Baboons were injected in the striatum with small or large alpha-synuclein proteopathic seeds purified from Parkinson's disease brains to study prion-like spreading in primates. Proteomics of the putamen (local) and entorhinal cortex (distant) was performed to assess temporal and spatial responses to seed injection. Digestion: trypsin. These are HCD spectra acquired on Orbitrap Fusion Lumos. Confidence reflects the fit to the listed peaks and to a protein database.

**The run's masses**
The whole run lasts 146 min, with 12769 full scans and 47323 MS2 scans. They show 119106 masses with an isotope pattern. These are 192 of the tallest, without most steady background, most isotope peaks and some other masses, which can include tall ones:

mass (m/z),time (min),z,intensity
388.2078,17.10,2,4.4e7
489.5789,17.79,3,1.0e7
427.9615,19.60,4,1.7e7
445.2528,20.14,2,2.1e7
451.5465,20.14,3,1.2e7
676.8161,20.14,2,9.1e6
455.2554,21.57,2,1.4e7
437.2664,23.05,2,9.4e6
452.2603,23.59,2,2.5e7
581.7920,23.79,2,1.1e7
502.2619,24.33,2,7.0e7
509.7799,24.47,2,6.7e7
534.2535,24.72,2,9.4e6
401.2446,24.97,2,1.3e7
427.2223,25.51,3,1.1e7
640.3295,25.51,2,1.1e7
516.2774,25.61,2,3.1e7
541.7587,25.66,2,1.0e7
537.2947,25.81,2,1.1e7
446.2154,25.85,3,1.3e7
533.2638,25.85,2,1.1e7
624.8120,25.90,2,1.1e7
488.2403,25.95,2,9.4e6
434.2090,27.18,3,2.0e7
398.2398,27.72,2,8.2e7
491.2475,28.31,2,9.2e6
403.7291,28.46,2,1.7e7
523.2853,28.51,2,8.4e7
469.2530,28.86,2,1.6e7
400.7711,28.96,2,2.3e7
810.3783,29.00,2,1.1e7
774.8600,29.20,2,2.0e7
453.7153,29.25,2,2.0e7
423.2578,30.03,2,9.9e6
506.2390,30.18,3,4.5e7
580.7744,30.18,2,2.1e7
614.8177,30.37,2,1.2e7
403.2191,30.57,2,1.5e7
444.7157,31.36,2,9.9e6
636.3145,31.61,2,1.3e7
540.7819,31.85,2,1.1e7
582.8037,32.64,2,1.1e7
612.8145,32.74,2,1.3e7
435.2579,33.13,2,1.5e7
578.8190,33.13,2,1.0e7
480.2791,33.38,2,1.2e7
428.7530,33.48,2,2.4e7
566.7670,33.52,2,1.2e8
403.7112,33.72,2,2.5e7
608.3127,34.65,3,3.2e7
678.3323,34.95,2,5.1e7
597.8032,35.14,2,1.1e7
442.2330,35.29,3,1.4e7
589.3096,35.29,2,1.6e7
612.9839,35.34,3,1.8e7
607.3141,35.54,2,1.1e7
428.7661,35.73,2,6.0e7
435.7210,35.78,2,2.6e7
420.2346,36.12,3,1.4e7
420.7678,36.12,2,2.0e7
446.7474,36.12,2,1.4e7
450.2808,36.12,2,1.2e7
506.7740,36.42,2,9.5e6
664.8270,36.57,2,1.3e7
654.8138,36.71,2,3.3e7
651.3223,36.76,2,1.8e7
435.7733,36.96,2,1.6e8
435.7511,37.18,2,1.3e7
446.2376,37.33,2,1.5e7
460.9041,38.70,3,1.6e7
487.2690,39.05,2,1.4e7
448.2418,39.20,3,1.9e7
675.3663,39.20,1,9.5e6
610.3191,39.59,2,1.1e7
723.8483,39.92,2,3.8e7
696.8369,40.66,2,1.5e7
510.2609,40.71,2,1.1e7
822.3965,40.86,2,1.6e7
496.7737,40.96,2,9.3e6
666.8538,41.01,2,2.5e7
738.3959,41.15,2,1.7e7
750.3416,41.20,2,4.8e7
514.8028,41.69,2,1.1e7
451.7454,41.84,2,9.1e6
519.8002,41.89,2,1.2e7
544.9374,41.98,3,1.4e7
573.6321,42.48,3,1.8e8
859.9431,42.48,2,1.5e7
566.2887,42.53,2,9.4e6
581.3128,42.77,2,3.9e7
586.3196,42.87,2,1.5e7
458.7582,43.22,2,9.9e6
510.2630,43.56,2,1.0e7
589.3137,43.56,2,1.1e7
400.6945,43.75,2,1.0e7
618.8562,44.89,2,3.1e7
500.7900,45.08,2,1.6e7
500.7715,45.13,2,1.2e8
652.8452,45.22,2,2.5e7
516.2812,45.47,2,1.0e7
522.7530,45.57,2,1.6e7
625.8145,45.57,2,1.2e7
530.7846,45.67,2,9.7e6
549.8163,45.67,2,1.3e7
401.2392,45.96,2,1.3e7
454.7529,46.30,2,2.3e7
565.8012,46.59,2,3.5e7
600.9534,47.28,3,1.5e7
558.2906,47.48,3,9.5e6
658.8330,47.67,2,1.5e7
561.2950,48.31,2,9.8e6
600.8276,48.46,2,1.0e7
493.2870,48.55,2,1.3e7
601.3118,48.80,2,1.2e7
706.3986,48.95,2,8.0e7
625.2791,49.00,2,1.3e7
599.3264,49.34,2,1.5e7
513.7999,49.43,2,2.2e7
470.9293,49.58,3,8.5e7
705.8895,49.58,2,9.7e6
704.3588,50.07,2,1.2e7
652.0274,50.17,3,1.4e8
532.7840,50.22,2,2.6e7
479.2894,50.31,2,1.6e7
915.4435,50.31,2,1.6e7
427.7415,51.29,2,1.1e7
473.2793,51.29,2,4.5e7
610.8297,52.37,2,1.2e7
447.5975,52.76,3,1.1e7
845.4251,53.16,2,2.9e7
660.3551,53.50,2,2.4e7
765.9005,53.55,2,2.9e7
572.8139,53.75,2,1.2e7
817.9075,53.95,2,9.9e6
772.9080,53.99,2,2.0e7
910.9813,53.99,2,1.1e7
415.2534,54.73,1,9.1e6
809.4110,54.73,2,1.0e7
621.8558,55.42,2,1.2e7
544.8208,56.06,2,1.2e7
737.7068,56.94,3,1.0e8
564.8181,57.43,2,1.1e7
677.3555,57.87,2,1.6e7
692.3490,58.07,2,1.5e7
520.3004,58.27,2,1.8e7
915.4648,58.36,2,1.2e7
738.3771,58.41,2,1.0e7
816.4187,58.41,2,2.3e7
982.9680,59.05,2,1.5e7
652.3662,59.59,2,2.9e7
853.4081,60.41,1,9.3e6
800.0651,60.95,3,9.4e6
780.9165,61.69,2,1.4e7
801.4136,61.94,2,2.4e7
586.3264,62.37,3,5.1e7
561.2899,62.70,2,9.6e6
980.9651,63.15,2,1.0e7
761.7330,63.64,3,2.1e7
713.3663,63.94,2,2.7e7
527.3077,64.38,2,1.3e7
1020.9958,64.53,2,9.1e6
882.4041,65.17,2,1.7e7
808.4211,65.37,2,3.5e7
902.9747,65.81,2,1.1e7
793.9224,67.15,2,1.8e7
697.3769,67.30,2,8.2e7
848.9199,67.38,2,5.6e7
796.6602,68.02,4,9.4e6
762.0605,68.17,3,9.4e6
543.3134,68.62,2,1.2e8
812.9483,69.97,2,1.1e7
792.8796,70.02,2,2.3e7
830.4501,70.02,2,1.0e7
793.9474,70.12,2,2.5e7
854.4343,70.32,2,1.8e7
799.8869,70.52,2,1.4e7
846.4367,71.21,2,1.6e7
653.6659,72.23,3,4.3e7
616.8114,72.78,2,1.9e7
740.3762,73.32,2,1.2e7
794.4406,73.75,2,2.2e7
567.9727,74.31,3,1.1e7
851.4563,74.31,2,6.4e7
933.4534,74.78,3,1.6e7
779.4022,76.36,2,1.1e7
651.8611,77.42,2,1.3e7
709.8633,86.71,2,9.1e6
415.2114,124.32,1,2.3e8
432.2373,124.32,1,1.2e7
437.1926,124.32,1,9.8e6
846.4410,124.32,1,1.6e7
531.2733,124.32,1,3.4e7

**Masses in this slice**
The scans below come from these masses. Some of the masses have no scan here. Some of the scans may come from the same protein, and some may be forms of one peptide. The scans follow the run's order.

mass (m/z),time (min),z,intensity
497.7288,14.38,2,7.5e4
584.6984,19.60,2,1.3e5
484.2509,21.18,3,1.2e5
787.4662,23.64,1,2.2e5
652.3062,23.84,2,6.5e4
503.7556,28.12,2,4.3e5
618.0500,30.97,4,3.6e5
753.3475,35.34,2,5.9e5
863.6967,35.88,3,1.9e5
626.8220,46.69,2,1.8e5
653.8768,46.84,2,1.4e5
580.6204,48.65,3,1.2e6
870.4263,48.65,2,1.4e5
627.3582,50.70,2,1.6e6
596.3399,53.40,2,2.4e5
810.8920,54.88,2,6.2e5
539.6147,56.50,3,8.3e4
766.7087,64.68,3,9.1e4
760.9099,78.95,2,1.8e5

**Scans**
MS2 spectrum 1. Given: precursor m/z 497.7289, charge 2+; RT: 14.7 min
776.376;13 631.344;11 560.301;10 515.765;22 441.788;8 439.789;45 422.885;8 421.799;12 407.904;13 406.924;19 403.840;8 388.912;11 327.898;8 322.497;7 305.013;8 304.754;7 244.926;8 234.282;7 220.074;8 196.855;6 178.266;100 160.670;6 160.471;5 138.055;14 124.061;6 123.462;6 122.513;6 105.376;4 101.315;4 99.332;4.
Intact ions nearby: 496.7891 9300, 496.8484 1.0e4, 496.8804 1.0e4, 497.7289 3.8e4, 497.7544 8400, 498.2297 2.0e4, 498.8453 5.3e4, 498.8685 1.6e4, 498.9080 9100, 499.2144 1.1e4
Peak labels:
560.301  y6+
631.344  y7+
ID: TDM[Oxidation]AGPSATK, probability 0.60; else something else, probability 0.40

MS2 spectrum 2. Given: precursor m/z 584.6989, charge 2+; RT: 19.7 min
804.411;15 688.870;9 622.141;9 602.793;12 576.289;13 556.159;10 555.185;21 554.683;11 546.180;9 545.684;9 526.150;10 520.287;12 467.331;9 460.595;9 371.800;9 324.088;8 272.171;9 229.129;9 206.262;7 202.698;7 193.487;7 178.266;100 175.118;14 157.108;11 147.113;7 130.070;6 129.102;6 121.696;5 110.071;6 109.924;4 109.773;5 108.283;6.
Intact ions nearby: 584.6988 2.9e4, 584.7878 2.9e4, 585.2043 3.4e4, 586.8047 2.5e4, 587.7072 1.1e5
Peak labels: -
ID: unidentified

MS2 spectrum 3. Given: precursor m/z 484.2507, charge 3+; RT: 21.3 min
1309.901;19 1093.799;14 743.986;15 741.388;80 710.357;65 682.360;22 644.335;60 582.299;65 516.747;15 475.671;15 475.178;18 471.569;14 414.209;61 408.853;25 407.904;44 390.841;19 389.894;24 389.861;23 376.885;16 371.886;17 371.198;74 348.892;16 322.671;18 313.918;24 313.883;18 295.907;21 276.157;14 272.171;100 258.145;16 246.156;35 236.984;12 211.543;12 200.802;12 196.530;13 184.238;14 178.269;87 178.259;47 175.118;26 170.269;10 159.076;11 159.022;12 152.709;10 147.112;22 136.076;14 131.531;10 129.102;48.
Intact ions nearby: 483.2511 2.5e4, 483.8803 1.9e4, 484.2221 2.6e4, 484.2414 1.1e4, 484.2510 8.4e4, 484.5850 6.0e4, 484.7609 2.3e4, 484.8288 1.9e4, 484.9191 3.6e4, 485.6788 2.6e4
Peak labels:
175.118  y1+
246.156  y2+
644.335  y6+
322.671  y6++
741.388  y7+
371.198  y7++
414.209  b3+
582.299  b5+
710.357  b6+
682.360  a6+
ID: RQEPAQPPVSDAR, probability 0.99

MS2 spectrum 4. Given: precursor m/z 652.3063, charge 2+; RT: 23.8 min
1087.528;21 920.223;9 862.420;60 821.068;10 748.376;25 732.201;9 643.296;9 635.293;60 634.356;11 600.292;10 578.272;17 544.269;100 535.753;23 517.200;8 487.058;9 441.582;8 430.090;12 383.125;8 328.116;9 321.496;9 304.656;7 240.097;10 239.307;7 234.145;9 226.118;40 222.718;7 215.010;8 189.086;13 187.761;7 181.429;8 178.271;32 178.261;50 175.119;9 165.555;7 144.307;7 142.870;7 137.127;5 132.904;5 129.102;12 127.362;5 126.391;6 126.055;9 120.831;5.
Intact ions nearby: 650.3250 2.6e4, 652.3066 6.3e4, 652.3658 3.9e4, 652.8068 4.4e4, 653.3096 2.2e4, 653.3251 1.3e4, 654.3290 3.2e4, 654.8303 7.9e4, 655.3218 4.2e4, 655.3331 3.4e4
Peak labels:
175.119  y1+
578.272  y5+
635.293  y6+
748.376  y7+
862.420  y8+
1087.528  y10+
544.269  y10++
535.753  y10-NH3++
189.086  a2+
643.296  prec-H2O++
226.118  int PQ
ID: SEPQNLGGTAC[Propionamide]R, probability 0.70; else something else, probability 0.30

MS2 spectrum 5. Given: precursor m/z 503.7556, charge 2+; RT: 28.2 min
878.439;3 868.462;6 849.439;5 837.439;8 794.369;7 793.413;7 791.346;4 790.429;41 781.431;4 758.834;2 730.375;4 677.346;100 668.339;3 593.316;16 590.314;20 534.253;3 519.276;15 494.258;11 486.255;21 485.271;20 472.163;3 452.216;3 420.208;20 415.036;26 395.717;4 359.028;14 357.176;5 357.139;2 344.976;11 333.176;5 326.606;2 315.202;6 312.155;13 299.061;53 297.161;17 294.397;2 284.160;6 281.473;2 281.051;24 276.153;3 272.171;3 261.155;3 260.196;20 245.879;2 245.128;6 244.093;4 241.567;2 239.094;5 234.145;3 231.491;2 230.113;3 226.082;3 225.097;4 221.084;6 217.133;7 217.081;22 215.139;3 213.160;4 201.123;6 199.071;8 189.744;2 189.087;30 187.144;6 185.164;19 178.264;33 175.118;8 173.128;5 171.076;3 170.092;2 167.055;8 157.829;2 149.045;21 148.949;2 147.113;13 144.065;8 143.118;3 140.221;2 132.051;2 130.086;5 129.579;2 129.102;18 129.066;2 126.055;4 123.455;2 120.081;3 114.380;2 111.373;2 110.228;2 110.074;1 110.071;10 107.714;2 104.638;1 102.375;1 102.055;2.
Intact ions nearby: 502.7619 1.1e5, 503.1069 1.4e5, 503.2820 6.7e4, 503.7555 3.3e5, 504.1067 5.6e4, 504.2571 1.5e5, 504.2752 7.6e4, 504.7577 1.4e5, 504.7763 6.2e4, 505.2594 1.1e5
Peak labels:
147.113  y1+
276.153  y2+
333.176  y3+
420.208  y4+
519.276  y5+
590.314  y6+
677.346  y7+
790.429  y8+
395.717  y8++
217.081  b2+
129.102  y1-H2O+
130.086  y1-NH3+
199.071  b2-H2O+
312.155  b3-H2O+
189.087  a2+
102.055  immonium E
ID: DTISAVSGEK, probability 0.99

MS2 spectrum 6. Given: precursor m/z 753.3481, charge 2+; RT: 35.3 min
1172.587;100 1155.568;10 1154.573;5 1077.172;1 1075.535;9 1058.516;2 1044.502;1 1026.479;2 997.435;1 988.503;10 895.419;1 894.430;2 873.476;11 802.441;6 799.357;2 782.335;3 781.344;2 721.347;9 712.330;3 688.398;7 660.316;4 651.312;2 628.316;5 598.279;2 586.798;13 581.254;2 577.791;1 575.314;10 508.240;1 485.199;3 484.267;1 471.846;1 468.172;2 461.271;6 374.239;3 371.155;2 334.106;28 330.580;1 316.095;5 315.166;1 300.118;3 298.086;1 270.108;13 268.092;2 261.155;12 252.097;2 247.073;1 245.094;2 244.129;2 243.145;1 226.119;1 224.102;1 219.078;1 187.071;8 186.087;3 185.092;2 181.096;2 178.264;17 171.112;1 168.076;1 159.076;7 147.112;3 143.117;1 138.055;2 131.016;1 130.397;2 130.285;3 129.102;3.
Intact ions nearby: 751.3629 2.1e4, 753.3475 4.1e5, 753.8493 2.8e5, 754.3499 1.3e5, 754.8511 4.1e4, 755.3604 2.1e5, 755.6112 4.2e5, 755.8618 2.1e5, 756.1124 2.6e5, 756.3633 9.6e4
Peak labels:
147.112  y1+
261.155  y2+
374.239  y3+
461.271  y4+
575.314  y5+
688.398  y6+
802.441  y7+
873.476  y8+
988.503  y9+
1075.535  y10+
1172.587  y11+
586.798  y11++
660.316  y12++
187.071  b2+
334.106  b3+
129.102  y1-H2O+
243.145  y2-H2O+
244.129  y2-NH3+
1058.516  y10-NH3+
1154.573  y11-H2O+
1155.568  y11-NH3+
577.791  y11-H2O++
628.316  y12-CH4SO++
651.312  y12-H2O++
270.108  b3-CH4SO+
316.095  b3-H2O+
159.076  a2+
721.347  prec-CH4SO++
185.092  int PS
186.087  int AN
219.078  int AM[Oxidation]
245.094  int M[Oxidation]P
300.118  int PSD
315.166  int LNS
371.155  int PSDA
485.199  int PSDAN
598.279  int PSDANL
ID: DAM[Oxidation]PSDANLNSINK, probability 0.99

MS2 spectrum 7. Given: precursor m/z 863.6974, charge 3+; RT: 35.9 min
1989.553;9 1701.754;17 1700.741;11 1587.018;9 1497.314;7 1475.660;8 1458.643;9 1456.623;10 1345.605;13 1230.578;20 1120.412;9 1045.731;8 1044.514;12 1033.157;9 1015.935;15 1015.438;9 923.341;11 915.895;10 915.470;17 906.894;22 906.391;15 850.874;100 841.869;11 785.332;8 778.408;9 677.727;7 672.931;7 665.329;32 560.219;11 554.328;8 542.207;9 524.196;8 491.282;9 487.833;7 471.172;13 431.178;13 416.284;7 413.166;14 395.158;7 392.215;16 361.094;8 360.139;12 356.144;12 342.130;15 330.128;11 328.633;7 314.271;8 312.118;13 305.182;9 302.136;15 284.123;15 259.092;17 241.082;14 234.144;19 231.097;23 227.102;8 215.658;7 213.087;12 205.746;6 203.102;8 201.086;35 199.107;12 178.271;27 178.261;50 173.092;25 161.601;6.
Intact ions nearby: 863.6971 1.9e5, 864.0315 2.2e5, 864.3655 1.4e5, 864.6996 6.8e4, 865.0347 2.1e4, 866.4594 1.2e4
Peak labels:
234.144  y2+
305.182  y3+
392.215  y4+
491.282  y5+
665.329  y6+
778.408  y7+
915.470  y8+
1044.514  y9+
1230.578  y11+
1345.605  y12+
1700.741  y15+
850.874  y15++
1015.438  y18++
201.086  b2+
302.136  b3+
431.178  b4+
560.219  b5+
1456.623  y13-H2O+
841.869  y15-H2O++
906.391  y16-H2O++
284.123  b3-H2O+
413.166  b4-H2O+
542.207  b5-H2O+
173.092  a2+
199.107  int EP-CO
203.102  int ET-CO
213.087  int ET-H2O
227.102  int EP
231.097  int ET
241.082  int EE-H2O
259.092  int EE
312.118  int EEA-H2O
330.128  int EEA
342.130  int ETE-H2O
356.144  int EEP
360.139  int ETE
471.172  int PEED
906.894  y16-H2O++ iso1
1015.935  y18++ iso1
1701.754  y15+ iso1
ID: AETEEAEEPEEDGEEHIC[Propionamide]VSASK, probability 0.90

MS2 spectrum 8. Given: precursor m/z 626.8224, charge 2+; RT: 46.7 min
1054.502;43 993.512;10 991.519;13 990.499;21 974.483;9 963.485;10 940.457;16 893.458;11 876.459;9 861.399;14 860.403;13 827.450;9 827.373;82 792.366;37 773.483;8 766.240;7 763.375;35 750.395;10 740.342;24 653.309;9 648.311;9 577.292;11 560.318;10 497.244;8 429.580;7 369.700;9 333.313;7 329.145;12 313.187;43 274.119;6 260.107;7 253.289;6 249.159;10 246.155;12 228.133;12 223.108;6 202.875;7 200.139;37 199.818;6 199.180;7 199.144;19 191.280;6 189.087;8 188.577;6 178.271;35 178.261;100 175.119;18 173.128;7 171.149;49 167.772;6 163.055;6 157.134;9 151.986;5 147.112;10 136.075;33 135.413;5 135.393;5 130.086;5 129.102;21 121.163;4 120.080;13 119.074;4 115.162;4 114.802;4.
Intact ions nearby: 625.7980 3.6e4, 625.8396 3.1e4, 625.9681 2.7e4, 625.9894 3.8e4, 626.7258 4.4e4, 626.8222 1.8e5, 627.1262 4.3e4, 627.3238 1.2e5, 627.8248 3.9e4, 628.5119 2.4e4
Peak labels:
175.119  y1+
653.309  y5+
740.342  y6+
827.373  y7+
940.457  y8+
1054.502  y9+
577.292  y10++
199.144  b2+
313.187  b3+
763.375  y7-CH4SO+
876.459  y8-CH4SO+
990.499  y9-CH4SO+
860.403  b8-H2O+
171.149  a2+
861.399  b8-H2O+ iso1
ID: VVNISSMM[Oxidation]SLR, probability 0.55; else VVNISSM[Oxidation]MSLR, probability 0.45

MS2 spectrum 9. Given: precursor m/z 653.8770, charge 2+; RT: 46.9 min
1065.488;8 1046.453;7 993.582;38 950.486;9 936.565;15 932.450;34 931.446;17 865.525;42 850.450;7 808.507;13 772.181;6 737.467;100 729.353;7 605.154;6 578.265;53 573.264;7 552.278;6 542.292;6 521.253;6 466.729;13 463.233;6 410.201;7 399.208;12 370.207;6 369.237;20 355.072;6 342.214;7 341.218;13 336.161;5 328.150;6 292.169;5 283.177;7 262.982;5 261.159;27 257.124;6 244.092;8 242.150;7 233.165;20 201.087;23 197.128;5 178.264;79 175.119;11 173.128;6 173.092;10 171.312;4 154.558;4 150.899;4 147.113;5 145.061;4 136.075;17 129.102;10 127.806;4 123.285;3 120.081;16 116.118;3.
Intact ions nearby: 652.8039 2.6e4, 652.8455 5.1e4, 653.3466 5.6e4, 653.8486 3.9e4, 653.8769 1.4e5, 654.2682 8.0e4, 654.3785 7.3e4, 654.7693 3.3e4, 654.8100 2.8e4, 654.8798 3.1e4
Peak labels:
175.119  y1+
737.467  y7+
369.237  y7++
808.507  y8+
865.525  y9+
936.565  y10+
993.582  y11+
201.087  b2+
552.278  b7-H2O+
173.092  a2+
242.150  int LGA
257.124  int GAGA
ID: AELGAGAPPVVVAR, probability 0.99

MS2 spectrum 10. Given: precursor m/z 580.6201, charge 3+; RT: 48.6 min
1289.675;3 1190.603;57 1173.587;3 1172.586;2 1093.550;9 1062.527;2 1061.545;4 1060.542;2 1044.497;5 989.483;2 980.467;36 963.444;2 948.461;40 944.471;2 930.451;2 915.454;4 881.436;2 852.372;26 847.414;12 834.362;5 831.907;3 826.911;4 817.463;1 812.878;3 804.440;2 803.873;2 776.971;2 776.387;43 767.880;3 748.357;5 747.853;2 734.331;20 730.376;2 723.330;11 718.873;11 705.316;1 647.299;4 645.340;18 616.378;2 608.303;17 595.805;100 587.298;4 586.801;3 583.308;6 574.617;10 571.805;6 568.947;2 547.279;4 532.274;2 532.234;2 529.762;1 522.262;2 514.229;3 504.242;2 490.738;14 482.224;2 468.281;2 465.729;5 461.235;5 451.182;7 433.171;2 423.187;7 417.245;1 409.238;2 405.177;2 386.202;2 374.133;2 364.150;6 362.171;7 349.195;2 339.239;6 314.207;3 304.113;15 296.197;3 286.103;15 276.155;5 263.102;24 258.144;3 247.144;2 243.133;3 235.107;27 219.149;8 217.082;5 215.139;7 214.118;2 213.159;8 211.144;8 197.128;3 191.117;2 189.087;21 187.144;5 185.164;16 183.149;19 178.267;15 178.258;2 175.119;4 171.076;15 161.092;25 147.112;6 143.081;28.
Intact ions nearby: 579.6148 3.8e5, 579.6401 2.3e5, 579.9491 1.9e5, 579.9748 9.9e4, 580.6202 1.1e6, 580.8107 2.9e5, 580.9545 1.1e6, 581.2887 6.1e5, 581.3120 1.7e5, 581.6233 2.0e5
Peak labels:
147.112  y1+
276.155  y2+
461.235  y4+
608.303  y5+
723.330  y6+
362.171  y6++
852.372  y7+
980.467  y8+
490.738  y8++
1093.550  y9+
547.279  y9++
1190.603  y10+
595.805  y10++
1289.675  y11+
645.340  y11++
718.873  y12++
776.387  y13++
826.911  y14++
189.087  b2+
304.113  b3+
451.182  b4+
647.299  b6+
258.144  y2-H2O+
386.202  y3-H2O+
705.316  y6-H2O+
834.362  y7-H2O+
963.444  y8-NH3+
482.224  y8-NH3++
1172.586  y10-H2O+
1173.587  y10-NH3+
586.801  y10-H2O++
587.298  y10-NH3++
767.880  y13-NH3++
171.076  b2-H2O+
286.103  b3-H2O+
433.171  b4-H2O+
532.234  b5-H2O+
161.092  a2+
423.187  a4+
574.617  prec-H2O+++
183.149  int PI-CO
197.128  int VP
211.144  int PI
217.082  int TD
219.149  int FV-CO
235.107  int DF-CO
247.144  int FV
263.102  int DF
339.239  int PIK
364.150  int TDF
468.281  int PIKE
583.308  int PIKED
730.376  int PIKEDF
ID: STDFVPIKEDFGQEK, probability 0.99

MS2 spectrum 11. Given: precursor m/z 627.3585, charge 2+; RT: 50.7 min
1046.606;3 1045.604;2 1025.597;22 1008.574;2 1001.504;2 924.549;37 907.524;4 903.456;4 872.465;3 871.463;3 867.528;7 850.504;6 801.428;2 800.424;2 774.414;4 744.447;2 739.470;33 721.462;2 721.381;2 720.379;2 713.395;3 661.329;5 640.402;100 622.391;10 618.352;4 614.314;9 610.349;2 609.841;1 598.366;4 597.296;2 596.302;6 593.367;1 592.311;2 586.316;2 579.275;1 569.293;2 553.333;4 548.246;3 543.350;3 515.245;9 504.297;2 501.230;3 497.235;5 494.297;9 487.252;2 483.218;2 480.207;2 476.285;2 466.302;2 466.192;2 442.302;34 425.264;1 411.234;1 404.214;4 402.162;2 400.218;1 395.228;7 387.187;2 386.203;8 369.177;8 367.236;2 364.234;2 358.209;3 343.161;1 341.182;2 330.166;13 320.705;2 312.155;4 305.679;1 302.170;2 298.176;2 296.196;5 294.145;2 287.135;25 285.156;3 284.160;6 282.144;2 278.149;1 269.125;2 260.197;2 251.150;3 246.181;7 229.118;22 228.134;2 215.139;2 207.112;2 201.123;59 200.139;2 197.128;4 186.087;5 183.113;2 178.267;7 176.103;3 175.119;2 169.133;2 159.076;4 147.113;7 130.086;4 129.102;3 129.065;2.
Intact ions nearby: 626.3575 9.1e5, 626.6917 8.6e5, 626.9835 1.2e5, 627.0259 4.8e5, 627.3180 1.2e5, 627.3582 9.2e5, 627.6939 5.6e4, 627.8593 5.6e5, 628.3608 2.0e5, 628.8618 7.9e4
Peak labels:
147.113  y1+
246.181  y2+
442.302  y4+
543.350  y5+
640.402  y6+
320.705  y6++
739.470  y7+
867.528  y8+
924.549  y9+
1025.597  y10+
229.118  b2+
330.166  b3+
387.187  b4+
515.245  b5+
614.314  b6+
129.102  y1-H2O+
130.086  y1-NH3+
622.391  y6-H2O+
721.462  y7-H2O+
850.504  y8-NH3+
425.264  y8-H2O++
907.524  y9-NH3+
1008.574  y10-NH3+
504.297  y10-H2O++
312.155  b3-H2O+
369.177  b4-H2O+
497.235  b5-H2O+
596.302  b6-H2O+
201.123  a2+
302.170  a3+
487.252  a5+
586.316  a6+
618.352  prec-H2O++
159.076  int TG
169.133  int VP-CO
186.087  int GQ
197.128  int VP
200.139  int QV-CO
215.139  int LT
228.134  int QV
269.125  int TGQ-H2O
285.156  int GQV
287.135  int TGQ
296.196  int PVV
298.176  int VPT
386.203  int TGQV
395.228  int VPTP
400.218  int LTGQ
494.297  int PTPVV
ID: DLTGQVPTPVVK, probability 0.99

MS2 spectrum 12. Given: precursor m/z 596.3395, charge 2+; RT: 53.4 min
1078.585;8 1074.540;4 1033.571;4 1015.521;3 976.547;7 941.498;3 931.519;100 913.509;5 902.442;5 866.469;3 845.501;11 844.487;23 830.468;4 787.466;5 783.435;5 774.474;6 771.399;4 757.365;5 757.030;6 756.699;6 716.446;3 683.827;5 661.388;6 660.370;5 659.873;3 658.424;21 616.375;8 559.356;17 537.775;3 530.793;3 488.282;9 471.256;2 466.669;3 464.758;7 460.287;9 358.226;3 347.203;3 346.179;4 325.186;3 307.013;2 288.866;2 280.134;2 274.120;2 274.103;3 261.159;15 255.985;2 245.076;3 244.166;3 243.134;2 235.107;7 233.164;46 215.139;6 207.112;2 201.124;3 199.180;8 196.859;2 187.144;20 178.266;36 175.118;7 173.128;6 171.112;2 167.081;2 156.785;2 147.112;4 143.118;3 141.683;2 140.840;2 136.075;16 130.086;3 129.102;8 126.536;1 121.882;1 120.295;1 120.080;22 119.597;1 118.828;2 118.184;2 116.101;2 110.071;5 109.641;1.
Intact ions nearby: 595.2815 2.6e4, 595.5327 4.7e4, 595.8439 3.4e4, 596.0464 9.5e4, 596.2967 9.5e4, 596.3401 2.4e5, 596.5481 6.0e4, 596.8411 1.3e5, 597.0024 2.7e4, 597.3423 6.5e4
Peak labels:
175.118  y1+
347.203  y3+
460.287  y4+
559.356  y5+
658.424  y6+
787.466  y7+
844.487  y8+
931.519  y9+
1078.585  y10+
261.159  b2+
913.509  y9-H2O+
530.793  y10-H2O++
233.164  a2+
207.112  int FS-CO
235.107  int FS
274.103  int SGE
120.080  immonium F
ID: LFSGEVVLTAR, probability 0.99
Probably mixed in: TLMALGSVAVTK (2+, m/z 595.84): y1+ 147.112, b2+ 215.139, b3+ 346.179, y7+ 661.388, y8+ 774.474, y10+ 976.547

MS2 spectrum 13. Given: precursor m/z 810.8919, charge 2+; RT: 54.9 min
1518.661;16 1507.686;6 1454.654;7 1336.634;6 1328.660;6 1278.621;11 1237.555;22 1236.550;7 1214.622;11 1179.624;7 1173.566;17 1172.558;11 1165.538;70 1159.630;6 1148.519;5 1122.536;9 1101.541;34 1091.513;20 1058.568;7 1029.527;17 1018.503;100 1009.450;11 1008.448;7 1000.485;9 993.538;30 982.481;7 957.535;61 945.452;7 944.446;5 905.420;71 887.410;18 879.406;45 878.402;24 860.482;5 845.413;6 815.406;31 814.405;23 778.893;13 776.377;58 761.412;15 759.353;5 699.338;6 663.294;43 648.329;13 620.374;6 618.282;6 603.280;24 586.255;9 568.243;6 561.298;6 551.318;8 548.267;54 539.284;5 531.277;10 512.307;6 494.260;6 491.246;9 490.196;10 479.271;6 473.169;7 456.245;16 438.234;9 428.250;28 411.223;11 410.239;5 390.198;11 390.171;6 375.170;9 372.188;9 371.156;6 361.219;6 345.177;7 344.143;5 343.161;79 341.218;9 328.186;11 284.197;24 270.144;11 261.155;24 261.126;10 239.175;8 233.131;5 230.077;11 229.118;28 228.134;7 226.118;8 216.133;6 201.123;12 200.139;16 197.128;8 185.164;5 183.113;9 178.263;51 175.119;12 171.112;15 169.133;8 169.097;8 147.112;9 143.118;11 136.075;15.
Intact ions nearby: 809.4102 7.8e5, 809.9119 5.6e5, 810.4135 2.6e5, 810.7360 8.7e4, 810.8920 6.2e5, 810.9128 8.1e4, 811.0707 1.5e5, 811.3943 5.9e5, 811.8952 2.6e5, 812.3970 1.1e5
Peak labels:
147.112  y1+
261.155  y2+
390.198  y3+
491.246  y4+
548.267  y5+
663.294  y6+
776.377  y7+
905.420  y8+
1018.503  y9+
1165.538  y10+
1278.621  y11+
1507.686  y13+
229.118  b2+
343.161  b3+
456.245  b4+
603.280  b5+
845.413  b7+
372.188  y3-H2O+
759.353  y7-NH3+
887.410  y8-H2O+
1000.485  y9-H2O+
1101.541  y10-CH4SO+
1148.519  y10-NH3+
1214.622  y11-CH4SO+
1328.660  y12-CH4SO+
438.234  b4-H2O+
539.284  b5-CH4SO+
586.255  b5-NH3+
699.338  b6-NH3+
201.123  a2+
428.250  a4+
778.893  prec-CH4SO++
200.139  int NL-CO
228.134  int NL
230.077  int DN
233.131  int LM[Oxidation]-CO
261.126  int LM[Oxidation]
375.170  int NLM[Oxidation]
390.171  int M[Oxidation]LE
490.196  int DNLM[Oxidation]
ID: LDNLM[Oxidation]LELDGTENK, probability 0.99

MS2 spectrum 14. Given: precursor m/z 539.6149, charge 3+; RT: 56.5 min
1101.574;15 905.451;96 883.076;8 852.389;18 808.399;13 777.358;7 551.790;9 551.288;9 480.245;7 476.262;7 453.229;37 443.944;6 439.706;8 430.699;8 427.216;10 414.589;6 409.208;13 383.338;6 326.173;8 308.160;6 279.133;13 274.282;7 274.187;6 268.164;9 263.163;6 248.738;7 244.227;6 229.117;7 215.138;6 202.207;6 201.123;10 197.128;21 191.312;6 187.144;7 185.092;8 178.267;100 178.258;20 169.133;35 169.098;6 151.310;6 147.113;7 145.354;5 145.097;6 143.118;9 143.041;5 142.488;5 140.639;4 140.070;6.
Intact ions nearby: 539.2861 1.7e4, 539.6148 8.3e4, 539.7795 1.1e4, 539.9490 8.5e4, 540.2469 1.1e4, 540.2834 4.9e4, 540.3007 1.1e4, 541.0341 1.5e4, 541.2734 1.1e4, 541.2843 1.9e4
Peak labels:
147.113  y1+
808.399  y6+
905.451  y7+
453.229  y7++
1101.574  y9+
551.288  y9++
326.173  b3-H2O+
427.216  b4-H2O+
268.164  int APV
551.790  y9++ iso1
ID: ETITAPVPFEFTHK, probability 0.90

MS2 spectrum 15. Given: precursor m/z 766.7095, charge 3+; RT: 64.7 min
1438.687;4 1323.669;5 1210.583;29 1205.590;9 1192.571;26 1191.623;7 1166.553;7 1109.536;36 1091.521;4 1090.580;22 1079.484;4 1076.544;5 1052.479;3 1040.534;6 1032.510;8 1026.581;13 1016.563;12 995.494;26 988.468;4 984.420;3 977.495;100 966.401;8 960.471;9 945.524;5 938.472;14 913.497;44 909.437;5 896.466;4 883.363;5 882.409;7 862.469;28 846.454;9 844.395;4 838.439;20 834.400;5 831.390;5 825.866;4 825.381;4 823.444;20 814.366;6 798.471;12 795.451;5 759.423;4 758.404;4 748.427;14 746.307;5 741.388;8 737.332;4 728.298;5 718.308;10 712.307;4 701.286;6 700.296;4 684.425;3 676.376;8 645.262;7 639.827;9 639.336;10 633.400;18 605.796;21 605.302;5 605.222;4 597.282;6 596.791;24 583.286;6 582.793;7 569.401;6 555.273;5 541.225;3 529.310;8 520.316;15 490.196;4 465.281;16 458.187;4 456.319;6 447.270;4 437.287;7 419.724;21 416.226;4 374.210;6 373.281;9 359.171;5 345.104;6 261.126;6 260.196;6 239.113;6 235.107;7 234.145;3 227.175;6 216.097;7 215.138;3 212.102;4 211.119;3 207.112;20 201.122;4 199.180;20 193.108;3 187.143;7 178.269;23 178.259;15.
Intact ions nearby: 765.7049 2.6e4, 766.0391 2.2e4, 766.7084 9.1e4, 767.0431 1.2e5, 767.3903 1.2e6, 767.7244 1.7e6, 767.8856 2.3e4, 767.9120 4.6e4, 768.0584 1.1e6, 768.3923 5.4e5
Peak labels:
416.226  y4+
529.310  y5+
741.388  y7+
838.439  y8+
419.724  y8++
1040.534  y10+
938.472  y18++
1032.510  y20++
235.107  b2+
207.112  a2+
ID: SFSTGADLGHWVTTPPDIPGSR, probability 0.90

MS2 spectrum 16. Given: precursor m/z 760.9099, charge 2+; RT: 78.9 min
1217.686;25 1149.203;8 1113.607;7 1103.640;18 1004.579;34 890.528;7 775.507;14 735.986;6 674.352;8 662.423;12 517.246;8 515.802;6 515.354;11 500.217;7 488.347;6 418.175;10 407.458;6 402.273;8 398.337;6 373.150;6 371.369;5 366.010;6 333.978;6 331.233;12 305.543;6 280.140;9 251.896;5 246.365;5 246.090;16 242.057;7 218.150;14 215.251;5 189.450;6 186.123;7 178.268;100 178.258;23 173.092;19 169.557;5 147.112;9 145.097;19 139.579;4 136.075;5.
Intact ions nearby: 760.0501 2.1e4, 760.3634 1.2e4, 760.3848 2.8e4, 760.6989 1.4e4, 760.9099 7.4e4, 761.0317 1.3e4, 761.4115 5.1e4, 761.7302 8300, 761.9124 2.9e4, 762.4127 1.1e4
Peak labels:
147.112  y1+
218.150  y2+
331.233  y3+
402.273  y4+
515.354  y5+
662.423  y6+
775.507  y7+
890.528  y8+
1004.579  y9+
1103.640  y10+
1217.686  y11+
173.092  b2+
418.175  b4+
517.246  b5+
500.217  b5-NH3+
145.097  a2+
246.090  int MN
ID: TAMNVNDLFLAIAK, probability 0.99

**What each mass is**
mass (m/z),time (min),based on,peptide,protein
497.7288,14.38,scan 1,TDM[Oxidation]AGPSATK (uncertain),"CBR1, if the peptide is right"
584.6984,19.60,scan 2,no label,-
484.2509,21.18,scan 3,RQEPAQPPVSDAR,WASF3
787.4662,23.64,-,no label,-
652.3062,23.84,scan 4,SEPQNLGGTAC[Propionamide]R (uncertain),"RAB5B, if the peptide is right"
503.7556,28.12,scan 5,DTISAVSGEK,MAP1B
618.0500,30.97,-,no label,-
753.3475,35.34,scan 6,DAM[Oxidation]PSDANLNSINK,PPP3CA
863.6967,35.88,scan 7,AETEEAEEPEEDGEEHIC[Propionamide]VSASK,MAP1B
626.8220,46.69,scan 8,VVNISSMM[Oxidation]SLR (site uncertain),CBR1
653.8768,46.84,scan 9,AELGAGAPPVVVAR,MAP7D1
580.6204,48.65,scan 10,STDFVPIKEDFGQEK,MAP1B
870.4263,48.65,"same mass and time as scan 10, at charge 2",STDFVPIKEDFGQEK,MAP1B
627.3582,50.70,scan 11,DLTGQVPTPVVK,MAP1B
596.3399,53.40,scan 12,LFSGEVVLTAR,CBR1
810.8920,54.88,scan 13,LDNLM[Oxidation]LELDGTENK,ENO2
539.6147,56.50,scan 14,ETITAPVPFEFTHK,GFM1
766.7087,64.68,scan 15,SFSTGADLGHWVTTPPDIPGSR,SLC25A46
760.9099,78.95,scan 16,TAMNVNDLFLAIAK,RAB5B

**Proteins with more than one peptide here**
- Scans 5, 7, 10 and 11: 4 peptides of Microtubule associated protein 1B (MAP1B, A0A096NBM8, Papio anubis). These scans cover residues 636-647, 1062-1084, 1357-1366 and 1578-1592 of its 2584 residues.
- Scans 8 and 12: 2 peptides of Carbonyl reductase [NADPH] 1 (CBR1, A0A8I5MZG4, Papio anubis). These scans cover residues 161-171 and 268-278 of its 410 residues. Scan 1 may belong here too.